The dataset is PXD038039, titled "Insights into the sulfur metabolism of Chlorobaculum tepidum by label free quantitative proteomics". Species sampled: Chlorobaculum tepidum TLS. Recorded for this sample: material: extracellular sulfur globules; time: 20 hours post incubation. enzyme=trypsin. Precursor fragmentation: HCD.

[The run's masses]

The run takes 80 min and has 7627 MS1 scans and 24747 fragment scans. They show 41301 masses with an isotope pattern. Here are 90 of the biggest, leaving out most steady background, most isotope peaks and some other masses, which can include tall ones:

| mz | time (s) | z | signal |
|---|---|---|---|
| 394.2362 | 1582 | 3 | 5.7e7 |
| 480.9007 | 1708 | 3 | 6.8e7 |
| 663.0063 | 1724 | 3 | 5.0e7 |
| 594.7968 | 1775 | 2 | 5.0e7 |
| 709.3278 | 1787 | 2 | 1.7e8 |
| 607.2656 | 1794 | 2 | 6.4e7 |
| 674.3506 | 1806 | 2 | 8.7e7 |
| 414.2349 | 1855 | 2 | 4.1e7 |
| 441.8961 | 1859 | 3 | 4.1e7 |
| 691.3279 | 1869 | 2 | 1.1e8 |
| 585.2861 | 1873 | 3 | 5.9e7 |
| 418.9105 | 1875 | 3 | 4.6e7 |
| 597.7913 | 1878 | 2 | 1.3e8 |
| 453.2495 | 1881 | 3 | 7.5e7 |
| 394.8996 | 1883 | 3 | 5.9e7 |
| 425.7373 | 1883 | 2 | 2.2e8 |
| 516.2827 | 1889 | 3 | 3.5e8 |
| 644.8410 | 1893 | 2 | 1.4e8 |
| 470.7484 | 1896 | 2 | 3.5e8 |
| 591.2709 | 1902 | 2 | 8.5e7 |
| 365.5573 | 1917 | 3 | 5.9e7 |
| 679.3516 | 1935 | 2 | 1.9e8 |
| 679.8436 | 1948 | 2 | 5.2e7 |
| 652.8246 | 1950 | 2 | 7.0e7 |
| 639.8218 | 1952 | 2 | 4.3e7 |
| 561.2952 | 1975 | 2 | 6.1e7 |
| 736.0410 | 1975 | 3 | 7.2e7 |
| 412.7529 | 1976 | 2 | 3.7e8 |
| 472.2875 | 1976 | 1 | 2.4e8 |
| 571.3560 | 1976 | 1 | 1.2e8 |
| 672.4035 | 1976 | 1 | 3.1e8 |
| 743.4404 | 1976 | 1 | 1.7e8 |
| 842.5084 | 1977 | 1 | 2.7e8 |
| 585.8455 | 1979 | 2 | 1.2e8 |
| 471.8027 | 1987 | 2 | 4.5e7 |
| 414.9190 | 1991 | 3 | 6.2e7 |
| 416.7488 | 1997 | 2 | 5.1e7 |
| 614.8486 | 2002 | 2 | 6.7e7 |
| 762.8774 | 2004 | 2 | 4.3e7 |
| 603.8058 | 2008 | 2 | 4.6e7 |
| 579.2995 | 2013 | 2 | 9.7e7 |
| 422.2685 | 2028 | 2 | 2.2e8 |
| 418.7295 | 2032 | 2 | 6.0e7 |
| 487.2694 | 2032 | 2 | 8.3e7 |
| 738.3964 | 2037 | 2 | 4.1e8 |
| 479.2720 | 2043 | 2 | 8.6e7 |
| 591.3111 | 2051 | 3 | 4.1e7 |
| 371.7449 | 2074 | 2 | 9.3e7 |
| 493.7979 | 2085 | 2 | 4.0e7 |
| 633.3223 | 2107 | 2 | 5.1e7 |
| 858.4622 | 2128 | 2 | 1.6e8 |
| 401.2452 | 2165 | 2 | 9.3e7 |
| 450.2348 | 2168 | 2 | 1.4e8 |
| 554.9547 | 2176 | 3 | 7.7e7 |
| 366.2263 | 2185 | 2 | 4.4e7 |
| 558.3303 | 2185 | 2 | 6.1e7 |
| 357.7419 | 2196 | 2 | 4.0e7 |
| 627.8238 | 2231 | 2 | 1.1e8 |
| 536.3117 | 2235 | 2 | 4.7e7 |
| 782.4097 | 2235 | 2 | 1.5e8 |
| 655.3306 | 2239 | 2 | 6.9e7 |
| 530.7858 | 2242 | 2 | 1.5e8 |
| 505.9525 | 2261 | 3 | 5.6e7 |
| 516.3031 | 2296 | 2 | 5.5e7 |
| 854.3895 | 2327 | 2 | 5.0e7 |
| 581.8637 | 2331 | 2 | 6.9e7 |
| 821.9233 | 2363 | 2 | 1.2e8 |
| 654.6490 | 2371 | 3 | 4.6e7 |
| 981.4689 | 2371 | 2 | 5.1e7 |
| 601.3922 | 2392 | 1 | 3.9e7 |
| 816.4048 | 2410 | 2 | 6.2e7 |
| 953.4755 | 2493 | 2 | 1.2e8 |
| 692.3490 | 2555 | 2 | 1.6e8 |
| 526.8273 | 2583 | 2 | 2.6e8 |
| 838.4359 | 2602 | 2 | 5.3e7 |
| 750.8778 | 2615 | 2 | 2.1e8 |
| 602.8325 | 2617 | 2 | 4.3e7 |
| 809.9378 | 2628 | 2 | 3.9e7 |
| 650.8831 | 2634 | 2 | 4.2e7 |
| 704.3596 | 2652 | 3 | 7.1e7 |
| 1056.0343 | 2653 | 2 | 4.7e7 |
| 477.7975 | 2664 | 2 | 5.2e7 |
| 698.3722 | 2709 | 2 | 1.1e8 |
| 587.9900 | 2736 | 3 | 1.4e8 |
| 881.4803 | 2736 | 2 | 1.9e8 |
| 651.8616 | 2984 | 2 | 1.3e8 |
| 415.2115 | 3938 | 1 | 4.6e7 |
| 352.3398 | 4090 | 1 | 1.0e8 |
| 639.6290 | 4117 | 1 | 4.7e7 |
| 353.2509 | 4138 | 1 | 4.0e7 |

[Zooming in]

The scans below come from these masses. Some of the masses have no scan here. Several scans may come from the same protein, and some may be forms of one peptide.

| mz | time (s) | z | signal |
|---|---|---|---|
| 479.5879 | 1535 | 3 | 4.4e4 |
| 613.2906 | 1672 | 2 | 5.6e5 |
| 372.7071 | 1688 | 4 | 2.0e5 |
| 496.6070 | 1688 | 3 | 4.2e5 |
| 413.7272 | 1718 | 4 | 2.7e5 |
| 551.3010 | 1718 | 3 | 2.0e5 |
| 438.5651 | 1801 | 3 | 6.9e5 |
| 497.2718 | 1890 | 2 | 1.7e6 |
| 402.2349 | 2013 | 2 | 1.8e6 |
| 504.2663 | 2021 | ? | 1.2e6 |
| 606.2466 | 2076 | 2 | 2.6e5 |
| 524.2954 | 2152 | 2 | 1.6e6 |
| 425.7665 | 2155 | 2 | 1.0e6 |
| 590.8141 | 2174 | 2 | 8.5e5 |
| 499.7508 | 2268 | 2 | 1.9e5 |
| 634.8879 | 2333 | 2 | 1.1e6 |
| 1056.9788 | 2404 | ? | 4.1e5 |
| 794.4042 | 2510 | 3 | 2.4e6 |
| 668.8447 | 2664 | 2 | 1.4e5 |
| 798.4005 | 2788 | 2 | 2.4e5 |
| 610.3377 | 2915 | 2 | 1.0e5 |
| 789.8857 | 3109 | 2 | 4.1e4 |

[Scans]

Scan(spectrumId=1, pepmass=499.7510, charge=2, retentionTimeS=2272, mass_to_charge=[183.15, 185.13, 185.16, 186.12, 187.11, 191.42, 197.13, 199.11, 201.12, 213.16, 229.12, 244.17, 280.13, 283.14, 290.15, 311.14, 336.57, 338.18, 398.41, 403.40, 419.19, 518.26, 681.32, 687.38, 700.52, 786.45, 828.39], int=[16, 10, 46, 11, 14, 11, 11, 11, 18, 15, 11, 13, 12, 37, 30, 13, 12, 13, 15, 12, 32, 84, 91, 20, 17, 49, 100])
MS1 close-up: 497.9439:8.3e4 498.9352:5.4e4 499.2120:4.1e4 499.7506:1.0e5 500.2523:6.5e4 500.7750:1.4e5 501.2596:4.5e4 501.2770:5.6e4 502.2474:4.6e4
Best candidate: GIFYVEDR
Confidence: firm, 99%
Ion assignments: 201.12 is internal VE-CO, 229.12 is internal VE, 283.14 is internal FY-CO, 290.15 is y2, 311.14 is internal FY, 419.19 is y3, 518.26 is y4, 681.32 is y5, 828.39 is y6

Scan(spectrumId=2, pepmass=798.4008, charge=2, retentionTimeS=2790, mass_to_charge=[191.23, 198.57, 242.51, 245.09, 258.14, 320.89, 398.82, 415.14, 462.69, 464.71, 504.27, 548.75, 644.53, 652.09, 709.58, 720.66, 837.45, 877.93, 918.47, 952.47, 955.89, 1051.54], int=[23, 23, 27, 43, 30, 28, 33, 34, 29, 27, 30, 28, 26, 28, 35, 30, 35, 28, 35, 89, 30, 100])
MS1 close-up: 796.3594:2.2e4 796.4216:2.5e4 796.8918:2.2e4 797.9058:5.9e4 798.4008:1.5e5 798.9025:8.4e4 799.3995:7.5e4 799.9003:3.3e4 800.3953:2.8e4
Best candidate: QSTDIVDVVSDYVR
Confidence: tentative, 60%
Ion assignments: 415.14 is b4-NH3, 837.45 is y7, 952.47 is y8, 1051.54 is y9

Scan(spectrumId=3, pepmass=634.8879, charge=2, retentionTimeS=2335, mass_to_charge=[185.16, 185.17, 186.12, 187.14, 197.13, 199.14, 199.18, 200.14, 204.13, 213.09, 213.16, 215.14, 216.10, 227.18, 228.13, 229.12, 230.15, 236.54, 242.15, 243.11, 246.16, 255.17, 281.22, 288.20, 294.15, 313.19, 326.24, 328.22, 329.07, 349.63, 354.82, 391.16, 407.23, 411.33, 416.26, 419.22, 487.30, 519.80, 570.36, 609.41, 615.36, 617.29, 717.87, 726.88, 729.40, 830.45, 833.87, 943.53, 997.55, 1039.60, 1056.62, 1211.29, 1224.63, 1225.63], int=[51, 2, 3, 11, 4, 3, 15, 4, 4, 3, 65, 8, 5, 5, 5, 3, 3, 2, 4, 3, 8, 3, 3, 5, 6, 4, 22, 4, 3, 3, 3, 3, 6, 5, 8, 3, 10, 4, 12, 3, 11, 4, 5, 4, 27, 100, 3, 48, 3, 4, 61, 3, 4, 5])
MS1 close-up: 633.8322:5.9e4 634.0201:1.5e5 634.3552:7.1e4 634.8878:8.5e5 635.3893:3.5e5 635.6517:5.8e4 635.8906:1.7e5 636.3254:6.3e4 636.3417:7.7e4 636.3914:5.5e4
Best candidate: IVLITNQAGIAR
Confidence: firm, 99%
Ion assignments: 185.16 is a2, 187.14 is internal IT-CO, 197.13 is internal IT-H2O, 199.18 is internal LI-CO, 213.16 is b2, 215.14 is internal IT, 216.10 is internal TN, 227.18 is internal LI, 242.15 is internal AGI, 243.11 is internal NQ, 246.16 is y2, 313.19 is internal AGIA, 326.24 is b3, 328.22 is internal LIT, 416.26 is y4, 487.30 is y5, 519.80 is y10-H2O++, 615.36 is y6, 729.40 is y7, 830.45 is y8, 943.53 is y9, 1039.60 is y10-NH3, 1056.62 is y10

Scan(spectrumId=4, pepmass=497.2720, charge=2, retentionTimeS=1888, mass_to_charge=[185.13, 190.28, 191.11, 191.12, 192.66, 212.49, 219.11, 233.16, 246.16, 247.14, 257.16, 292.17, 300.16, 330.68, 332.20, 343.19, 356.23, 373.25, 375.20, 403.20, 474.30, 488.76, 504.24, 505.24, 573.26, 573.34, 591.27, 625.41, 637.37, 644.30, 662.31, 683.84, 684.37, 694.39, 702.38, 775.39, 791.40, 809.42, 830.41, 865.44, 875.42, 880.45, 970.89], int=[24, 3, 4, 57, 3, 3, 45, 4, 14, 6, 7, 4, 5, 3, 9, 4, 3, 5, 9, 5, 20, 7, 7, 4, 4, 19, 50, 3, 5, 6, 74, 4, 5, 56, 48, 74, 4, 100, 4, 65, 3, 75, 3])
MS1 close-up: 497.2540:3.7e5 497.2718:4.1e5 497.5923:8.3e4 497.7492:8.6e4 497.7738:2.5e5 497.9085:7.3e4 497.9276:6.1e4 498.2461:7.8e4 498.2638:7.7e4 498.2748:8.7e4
Best candidate: IADGYTVVR
Confidence: firm, 99%
Ion assignments: 185.13 is b2, 257.16 is y2-NH3, 300.16 is b3, 356.23 is y3-NH3, 373.25 is y3, 474.30 is y4, 488.76 is precursor-NH3++, 637.37 is y5, 694.39 is y6, 791.40 is y7-H2O, 809.42 is y7, 880.45 is y8

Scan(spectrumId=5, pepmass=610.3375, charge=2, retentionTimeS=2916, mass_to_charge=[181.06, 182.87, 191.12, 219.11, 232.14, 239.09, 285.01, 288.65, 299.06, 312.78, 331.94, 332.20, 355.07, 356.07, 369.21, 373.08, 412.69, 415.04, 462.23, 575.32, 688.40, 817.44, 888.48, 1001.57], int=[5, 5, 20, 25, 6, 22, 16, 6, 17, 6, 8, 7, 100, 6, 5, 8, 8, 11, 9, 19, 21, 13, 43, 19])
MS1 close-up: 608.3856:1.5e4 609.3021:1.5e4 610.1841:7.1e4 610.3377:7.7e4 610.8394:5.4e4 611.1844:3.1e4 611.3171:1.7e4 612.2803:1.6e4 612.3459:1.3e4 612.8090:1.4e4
Best candidate: AFIAELLTEGR
Confidence: firm, 99%
Ion assignments: 191.12 is a2, 219.11 is b2, 232.14 is y2, 332.20 is b3, 462.23 is y4, 575.32 is y5, 688.40 is y6, 817.44 is y7, 888.48 is y8, 1001.57 is y9

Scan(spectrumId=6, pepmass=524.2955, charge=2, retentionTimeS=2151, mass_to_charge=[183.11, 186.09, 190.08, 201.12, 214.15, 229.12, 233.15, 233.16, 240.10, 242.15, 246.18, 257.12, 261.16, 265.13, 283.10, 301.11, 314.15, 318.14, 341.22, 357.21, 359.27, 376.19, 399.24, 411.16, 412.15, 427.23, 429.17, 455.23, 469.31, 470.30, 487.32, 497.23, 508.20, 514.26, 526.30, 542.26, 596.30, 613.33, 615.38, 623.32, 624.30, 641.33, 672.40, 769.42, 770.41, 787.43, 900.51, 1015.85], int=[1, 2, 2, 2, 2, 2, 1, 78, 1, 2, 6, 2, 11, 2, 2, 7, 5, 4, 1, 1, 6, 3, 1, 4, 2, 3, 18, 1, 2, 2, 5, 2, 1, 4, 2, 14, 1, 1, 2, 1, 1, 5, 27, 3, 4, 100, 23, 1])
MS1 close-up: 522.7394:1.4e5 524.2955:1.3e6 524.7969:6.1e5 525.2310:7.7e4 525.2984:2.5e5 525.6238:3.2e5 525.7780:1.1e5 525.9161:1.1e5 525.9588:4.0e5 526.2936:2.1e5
Best candidate: FLDGQQIVK
Confidence: firm, 99%
Ion assignments: 186.09 is internal GQ, 201.12 is internal LD-CO, 214.15 is internal QI-CO, 229.12 is internal LD, 233.16 is a2, 242.15 is internal QI, 246.18 is y2, 257.12 is internal QQ, 261.16 is b2, 301.11 is internal DGQ, 314.15 is internal GQQ, 341.22 is internal QIV, 359.27 is y3, 376.19 is b3, 427.23 is internal GQQI, 429.17 is internal DGQQ, 469.31 is y4-H2O, 470.30 is y4-NH3, 487.32 is y4, 615.38 is y5, 672.40 is y6, 769.42 is y7-H2O, 770.41 is y7-NH3, 787.43 is y7, 900.51 is y8

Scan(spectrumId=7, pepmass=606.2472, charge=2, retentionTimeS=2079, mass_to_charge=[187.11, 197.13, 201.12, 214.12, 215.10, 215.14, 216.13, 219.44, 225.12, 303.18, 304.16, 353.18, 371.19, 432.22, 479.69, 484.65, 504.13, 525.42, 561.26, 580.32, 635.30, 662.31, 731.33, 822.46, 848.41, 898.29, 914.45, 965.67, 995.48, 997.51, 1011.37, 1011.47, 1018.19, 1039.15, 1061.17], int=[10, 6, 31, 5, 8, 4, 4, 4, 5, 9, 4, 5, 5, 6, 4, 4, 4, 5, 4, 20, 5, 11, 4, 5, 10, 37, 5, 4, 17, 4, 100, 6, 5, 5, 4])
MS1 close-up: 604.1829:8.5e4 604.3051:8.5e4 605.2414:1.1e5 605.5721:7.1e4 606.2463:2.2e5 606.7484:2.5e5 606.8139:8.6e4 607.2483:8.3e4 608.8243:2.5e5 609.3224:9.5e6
Best candidate: no peptide assigned

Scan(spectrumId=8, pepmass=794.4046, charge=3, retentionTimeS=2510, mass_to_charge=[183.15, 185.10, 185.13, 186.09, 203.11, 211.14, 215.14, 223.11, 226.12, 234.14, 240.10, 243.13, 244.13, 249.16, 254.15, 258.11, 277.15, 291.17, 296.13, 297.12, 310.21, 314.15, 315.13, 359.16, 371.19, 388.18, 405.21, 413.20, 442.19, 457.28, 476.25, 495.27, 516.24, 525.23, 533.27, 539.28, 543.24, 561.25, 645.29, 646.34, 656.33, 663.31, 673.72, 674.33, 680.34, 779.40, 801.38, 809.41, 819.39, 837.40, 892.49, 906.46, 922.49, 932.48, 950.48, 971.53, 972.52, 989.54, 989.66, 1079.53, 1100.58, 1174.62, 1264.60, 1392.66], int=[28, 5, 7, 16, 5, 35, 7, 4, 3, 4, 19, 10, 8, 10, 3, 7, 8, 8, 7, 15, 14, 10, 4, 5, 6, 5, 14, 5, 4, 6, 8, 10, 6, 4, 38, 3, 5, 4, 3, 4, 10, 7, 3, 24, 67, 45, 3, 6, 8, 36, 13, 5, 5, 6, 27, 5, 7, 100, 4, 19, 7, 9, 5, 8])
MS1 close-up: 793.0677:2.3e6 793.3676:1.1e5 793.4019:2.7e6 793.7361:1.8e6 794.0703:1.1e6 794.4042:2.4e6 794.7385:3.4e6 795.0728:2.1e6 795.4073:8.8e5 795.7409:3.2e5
Best candidate: KDDTTLYLEQGQPLVFGANGSK
Confidence: firm, 99%
Ion assignments: 183.15 is internal PL-CO, 186.09 is internal QG, 211.14 is internal PL, 215.14 is internal TL, 226.12 is b2-H2O, 234.14 is y2, 240.10 is internal EQ-H2O, 243.13 is internal LE, 244.13 is b2, 249.16 is internal LY-CO, 258.11 is internal EQ, 277.15 is internal LY, 291.17 is y3, 297.12 is internal EQG-H2O, 310.21 is internal PLV, 314.15 is internal QGQ, 315.13 is internal EQG, 359.16 is b3, 371.19 is internal LEQ, 388.18 is y4-NH3, 405.21 is y4, 442.19 is b4-H2O, 457.28 is internal PLVF, 476.25 is y5, 495.27 is y10++, 516.24 is y6-NH3, 533.27 is y6, 543.24 is b5-H2O, 561.25 is b5, 646.34 is a6, 656.33 is b6-H2O, 663.31 is y7-NH3, 674.33 is b6, 680.34 is y7, 779.40 is y8, 809.41 is a7, 819.39 is b7-H2O, 837.40 is b7, 892.49 is y9, 922.49 is a8, 932.48 is b8-H2O, 950.48 is b8, 971.53 is y10-H2O, 972.52 is y10-NH3, 989.54 is y10, 1079.53 is b9, 1100.58 is y11-NH3, 1174.62 is y12, 1264.60 is b11, 1392.66 is b12

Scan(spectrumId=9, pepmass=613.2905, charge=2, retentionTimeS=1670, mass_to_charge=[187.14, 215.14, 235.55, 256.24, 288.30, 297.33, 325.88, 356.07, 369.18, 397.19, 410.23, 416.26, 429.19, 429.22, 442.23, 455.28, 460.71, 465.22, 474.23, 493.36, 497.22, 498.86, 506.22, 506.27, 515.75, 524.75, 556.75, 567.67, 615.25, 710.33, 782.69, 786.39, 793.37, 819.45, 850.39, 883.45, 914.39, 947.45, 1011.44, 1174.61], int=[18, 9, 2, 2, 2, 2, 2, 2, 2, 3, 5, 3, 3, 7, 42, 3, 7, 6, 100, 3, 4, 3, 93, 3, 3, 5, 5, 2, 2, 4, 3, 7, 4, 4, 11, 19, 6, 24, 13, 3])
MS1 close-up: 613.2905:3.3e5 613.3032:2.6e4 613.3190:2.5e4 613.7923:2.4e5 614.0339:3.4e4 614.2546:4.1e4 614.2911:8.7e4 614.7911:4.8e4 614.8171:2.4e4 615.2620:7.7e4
Best candidate: no reliable match

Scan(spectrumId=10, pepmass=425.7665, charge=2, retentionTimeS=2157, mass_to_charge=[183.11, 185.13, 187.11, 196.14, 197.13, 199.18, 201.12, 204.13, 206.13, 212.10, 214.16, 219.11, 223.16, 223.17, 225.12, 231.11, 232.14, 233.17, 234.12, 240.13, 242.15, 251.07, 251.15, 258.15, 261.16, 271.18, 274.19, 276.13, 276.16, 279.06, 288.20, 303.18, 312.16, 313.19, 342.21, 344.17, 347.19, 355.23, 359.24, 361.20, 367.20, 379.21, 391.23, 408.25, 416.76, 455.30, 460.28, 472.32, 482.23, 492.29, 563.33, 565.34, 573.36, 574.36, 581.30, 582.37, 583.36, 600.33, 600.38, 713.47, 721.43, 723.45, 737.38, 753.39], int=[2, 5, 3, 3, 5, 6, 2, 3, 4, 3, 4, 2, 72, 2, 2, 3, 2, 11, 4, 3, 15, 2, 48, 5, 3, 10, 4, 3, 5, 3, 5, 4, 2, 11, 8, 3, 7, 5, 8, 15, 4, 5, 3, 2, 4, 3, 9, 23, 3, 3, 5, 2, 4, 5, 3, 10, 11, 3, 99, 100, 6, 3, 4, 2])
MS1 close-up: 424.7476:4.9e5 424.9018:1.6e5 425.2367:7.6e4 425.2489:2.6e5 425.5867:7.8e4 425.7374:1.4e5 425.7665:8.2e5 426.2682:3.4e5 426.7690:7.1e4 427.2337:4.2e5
Best candidate: unassigned

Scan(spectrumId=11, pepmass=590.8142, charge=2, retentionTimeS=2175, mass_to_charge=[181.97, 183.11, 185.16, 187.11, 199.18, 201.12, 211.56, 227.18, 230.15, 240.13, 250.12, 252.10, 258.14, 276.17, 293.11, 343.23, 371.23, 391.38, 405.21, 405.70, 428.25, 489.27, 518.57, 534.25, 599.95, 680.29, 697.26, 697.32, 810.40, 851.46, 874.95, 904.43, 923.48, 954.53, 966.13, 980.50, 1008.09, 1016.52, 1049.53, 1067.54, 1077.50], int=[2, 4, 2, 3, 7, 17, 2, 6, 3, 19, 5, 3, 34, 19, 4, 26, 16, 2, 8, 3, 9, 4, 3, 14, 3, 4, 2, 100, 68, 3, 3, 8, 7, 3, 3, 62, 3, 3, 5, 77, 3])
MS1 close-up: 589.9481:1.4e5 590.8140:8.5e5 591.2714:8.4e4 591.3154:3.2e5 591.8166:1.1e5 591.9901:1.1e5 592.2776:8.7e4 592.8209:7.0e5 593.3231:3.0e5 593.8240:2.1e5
Best candidate: unidentified

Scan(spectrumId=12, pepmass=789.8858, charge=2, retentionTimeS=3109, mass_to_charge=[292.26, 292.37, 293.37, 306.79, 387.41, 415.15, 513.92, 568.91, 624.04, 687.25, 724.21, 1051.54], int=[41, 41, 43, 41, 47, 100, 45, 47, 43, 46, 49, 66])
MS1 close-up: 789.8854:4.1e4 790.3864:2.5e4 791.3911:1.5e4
Best candidate: (pyro)-QSTDIVDVVSDYVR
Confidence: tentative, 60%
Ion assignments: 415.15 is b4, 1051.54 is y9

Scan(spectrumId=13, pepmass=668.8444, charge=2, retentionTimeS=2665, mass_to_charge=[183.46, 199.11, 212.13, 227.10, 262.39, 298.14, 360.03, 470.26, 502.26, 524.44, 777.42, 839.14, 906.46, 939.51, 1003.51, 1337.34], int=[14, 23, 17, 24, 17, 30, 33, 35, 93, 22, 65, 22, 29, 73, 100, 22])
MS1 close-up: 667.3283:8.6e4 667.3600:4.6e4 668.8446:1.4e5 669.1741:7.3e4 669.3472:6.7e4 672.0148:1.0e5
Best candidate: VSFPEAVEM(ox)LAK
Confidence: good, 90%
Ion assignments: 199.11 is internal PE-CO, 227.10 is internal PE, 298.14 is internal PEA, 470.26 is y9-CH4SO++, 502.26 is y9++, 777.42 is y7, 906.46 is y8, 939.51 is y9-CH4SO, 1003.51 is y9

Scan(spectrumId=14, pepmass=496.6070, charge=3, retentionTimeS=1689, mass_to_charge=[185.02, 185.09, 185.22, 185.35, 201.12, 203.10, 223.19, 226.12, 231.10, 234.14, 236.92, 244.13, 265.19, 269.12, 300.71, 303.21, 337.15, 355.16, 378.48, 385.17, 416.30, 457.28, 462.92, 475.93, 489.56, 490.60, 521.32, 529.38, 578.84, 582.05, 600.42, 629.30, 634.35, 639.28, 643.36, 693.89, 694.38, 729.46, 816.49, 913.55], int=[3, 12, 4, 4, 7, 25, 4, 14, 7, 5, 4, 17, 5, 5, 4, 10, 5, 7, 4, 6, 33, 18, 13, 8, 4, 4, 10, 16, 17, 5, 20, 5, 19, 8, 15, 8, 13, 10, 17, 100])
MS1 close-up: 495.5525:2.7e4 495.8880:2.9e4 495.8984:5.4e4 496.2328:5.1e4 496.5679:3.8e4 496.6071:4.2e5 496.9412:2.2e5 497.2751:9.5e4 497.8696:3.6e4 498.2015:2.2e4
Best candidate: TTEDKPSEAILKR
Confidence: firm, 99%
Ion assignments: 185.09 is b2-H2O, 203.10 is b2, 231.10 is internal TE, 244.13 is internal DK, 265.19 is y4++, 300.71 is y5++, 303.21 is y2, 385.17 is internal PSEA, 416.30 is y3, 457.28 is y8++, 462.92 is y12+++, 490.60 is precursor-H2O+++, 521.32 is y9++, 529.38 is y4, 578.84 is y10++, 600.42 is y5, 634.35 is y11-H2O++, 643.36 is y11++, 693.89 is y12++, 694.38 is y12++ isotope, 729.46 is y6, 816.49 is y7, 913.55 is y8

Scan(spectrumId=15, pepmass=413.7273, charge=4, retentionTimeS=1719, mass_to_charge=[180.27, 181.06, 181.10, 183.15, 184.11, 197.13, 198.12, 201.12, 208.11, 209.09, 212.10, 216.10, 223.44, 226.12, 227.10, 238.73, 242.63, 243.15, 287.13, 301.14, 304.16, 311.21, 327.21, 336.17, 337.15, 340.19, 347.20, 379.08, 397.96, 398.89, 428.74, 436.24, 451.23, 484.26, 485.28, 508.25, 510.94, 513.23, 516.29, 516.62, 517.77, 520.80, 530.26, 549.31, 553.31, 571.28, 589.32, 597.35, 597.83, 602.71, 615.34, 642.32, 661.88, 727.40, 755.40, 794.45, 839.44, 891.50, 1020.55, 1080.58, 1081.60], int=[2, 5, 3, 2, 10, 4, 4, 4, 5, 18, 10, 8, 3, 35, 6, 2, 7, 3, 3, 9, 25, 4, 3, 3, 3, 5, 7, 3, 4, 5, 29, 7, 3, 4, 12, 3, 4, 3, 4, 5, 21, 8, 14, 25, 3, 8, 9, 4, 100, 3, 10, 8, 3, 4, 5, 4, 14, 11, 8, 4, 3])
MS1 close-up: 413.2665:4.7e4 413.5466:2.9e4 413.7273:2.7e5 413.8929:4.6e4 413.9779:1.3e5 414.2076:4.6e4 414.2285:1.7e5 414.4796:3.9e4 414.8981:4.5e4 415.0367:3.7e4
Best candidate: SQNKPGAIGLRPEER
Confidence: firm, 99%
Ion assignments: 209.09 is internal PE-H2O, 216.10 is b2, 226.12 is internal PGA, 227.10 is internal PE, 243.15 is internal NK, 287.13 is y2-NH3, 304.16 is y2, 398.89 is y11+++, 428.74 is y7++, 485.28 is y8++, 513.23 is y4-NH3, 520.80 is y9++, 530.26 is y4, 549.31 is y10++, 553.31 is b11-NH3++, 589.32 is y11-NH3++, 597.83 is y11++, 661.88 is y12++, 839.44 is y7-NH3, 1080.58 is y10-NH3
Probable co-eluting peptide: ARVEDALHATR (3+), giving 327.21 is b3, 347.20 is y3, 484.26 is y4, 571.28 is b5, 597.35 is y5, 642.32 is b6, 755.40 is b7

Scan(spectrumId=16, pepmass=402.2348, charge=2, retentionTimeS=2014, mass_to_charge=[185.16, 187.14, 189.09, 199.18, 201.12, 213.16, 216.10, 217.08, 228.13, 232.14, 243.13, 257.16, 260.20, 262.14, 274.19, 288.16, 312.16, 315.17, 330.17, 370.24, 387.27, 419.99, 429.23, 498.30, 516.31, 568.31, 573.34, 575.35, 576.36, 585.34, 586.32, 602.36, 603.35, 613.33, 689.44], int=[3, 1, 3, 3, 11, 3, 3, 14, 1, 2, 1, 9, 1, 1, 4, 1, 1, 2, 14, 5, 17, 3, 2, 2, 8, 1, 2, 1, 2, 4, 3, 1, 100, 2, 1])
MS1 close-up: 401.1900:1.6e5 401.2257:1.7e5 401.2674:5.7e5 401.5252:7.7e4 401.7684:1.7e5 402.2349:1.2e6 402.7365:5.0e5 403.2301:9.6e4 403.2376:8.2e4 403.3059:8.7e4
Best candidate: SISELVR
Confidence: firm, 99%
Ion assignments: 185.16 is internal LV-CO, 189.09 is internal SE-CO, 201.12 is b2, 213.16 is internal LV, 217.08 is internal SE, 243.13 is internal EL, 257.16 is y2-NH3, 274.19 is y2, 288.16 is b3, 312.16 is internal ISE-H2O, 330.17 is internal ISE, 370.24 is y3-NH3, 387.27 is y3, 429.23 is internal SELV, 498.30 is y4-H2O, 516.31 is y4, 585.34 is y5-H2O, 586.32 is y5-NH3, 603.35 is y5

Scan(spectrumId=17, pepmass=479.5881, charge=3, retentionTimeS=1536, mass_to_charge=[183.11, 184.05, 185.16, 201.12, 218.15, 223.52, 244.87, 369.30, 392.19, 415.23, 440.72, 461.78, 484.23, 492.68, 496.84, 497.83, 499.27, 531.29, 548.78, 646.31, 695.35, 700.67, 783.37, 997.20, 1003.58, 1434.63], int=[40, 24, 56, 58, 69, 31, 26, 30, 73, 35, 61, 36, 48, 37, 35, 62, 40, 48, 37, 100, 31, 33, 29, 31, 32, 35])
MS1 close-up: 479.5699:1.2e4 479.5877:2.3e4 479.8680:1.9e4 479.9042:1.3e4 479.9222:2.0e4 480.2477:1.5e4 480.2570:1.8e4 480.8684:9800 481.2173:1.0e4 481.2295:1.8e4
Best candidate: EVIKSPHDVQER
Confidence: good, 90%
Ion assignments: 201.12 is a2, 392.19 is y6++, 440.72 is y7++, 484.23 is y8++, 531.29 is y4, 646.31 is y5, 783.37 is y6

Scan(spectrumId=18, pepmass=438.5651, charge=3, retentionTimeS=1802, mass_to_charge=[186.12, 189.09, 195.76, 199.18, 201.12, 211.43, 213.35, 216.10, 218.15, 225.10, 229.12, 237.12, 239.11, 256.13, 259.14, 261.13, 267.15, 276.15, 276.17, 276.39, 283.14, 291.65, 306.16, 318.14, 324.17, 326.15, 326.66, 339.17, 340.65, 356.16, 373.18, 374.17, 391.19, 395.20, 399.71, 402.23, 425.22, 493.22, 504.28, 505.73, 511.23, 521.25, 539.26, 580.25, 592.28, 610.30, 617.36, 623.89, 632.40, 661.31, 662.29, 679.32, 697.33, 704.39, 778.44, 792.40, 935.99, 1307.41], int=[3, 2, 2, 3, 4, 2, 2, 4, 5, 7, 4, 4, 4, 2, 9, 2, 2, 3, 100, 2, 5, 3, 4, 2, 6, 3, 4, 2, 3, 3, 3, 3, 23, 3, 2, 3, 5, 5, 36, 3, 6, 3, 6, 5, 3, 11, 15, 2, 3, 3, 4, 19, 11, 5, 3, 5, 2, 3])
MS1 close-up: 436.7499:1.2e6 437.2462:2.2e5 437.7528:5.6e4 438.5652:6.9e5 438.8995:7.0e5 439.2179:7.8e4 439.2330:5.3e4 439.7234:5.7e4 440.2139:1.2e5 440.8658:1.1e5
Best candidate: VSHTNASILDTR
Confidence: firm, 99%
Ion assignments: 201.12 is internal SI, 216.10 is internal TN, 225.10 is internal SH, 229.12 is internal LD, 239.11 is internal HT, 259.14 is y2-NH3, 261.13 is b5-H2O++, 276.17 is y2, 306.16 is b3-H2O, 324.17 is b3, 326.15 is internal SHT, 340.65 is b7-NH3++, 373.18 is y3-H2O, 374.17 is y3-NH3, 391.19 is y3, 425.22 is b4, 504.28 is y4, 521.25 is b5-H2O, 539.26 is b5, 592.28 is b6-H2O, 610.30 is b6, 617.36 is y5, 679.32 is b7-H2O, 697.33 is b7, 704.39 is y6, 792.40 is b8-H2O

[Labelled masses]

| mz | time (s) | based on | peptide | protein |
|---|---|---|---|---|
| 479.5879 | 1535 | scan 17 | EVIKSPHDVQER | leuS |
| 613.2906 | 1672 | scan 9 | unlabelled | - |
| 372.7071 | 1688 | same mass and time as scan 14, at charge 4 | TTEDKPSEAILKR | leuS |
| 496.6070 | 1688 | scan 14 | TTEDKPSEAILKR | leuS |
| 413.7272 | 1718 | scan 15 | SQNKPGAIGLRPEER | xth |
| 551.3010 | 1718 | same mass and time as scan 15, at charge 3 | SQNKPGAIGLRPEER | xth |
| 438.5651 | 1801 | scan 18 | VSHTNASILDTR | nadC |
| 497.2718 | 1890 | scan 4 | IADGYTVVR | leuS |
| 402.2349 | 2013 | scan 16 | SISELVR | nadC |
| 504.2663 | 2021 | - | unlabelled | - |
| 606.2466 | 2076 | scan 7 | unlabelled | - |
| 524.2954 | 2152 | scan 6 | FLDGQQIVK | leuS |
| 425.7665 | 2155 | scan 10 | unlabelled | - |
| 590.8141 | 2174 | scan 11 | unlabelled | - |
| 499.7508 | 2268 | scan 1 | GIFYVEDR | Alpha oxoglutarate ferredoxin oxidoreductase, beta subunit (Q8KG08) |
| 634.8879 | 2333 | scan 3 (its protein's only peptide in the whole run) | IVLITNQAGIAR | gmhB (rests on one peptide) |
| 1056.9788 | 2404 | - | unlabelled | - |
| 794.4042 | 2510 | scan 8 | KDDTTLYLEQGQPLVFGANGSK | Alpha oxoglutarate ferredoxin oxidoreductase, beta subunit (Q8KG08) |
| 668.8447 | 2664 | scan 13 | VSFPEAVEM(ox)LAK | dnaG |
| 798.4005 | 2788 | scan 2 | QSTDIVDVVSDYVR (uncertain) | dnaG, if the peptide is right |
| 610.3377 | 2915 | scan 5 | AFIAELLTEGR | xth |
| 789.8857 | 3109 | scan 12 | (pyro)-QSTDIVDVVSDYVR (uncertain) | dnaG, if the peptide is right |

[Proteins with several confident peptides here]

- Scans 1 and 8: 2 peptides of Alpha oxoglutarate ferredoxin oxidoreductase, beta subunit (CT0162, Q8KG08). These scans cover residues 222-243 and 300-307 of its 342 residues.
- Scans 4, 6, 14 and 17: 4 peptides of Leucine--tRNA ligase (leuS, Q8KBY2). These scans cover residues 174-182, 356-367, 644-656 and 782-790 of its 807 residues.
- Scans 5 and 15: 2 peptides of AP (Apurinic or apyrimidinic) endonuclease, xth family (xth, Q8KAM0). These scans cover residues 129-139 and 159-173 of its 253 residues.
- Scans 16 and 18: 2 peptides of Probable nicotinate-nucleotide pyrophosphorylase [carboxylating] (nadC, Q8KB55). These scans cover residues 135-146 and 215-221 of its 300 residues.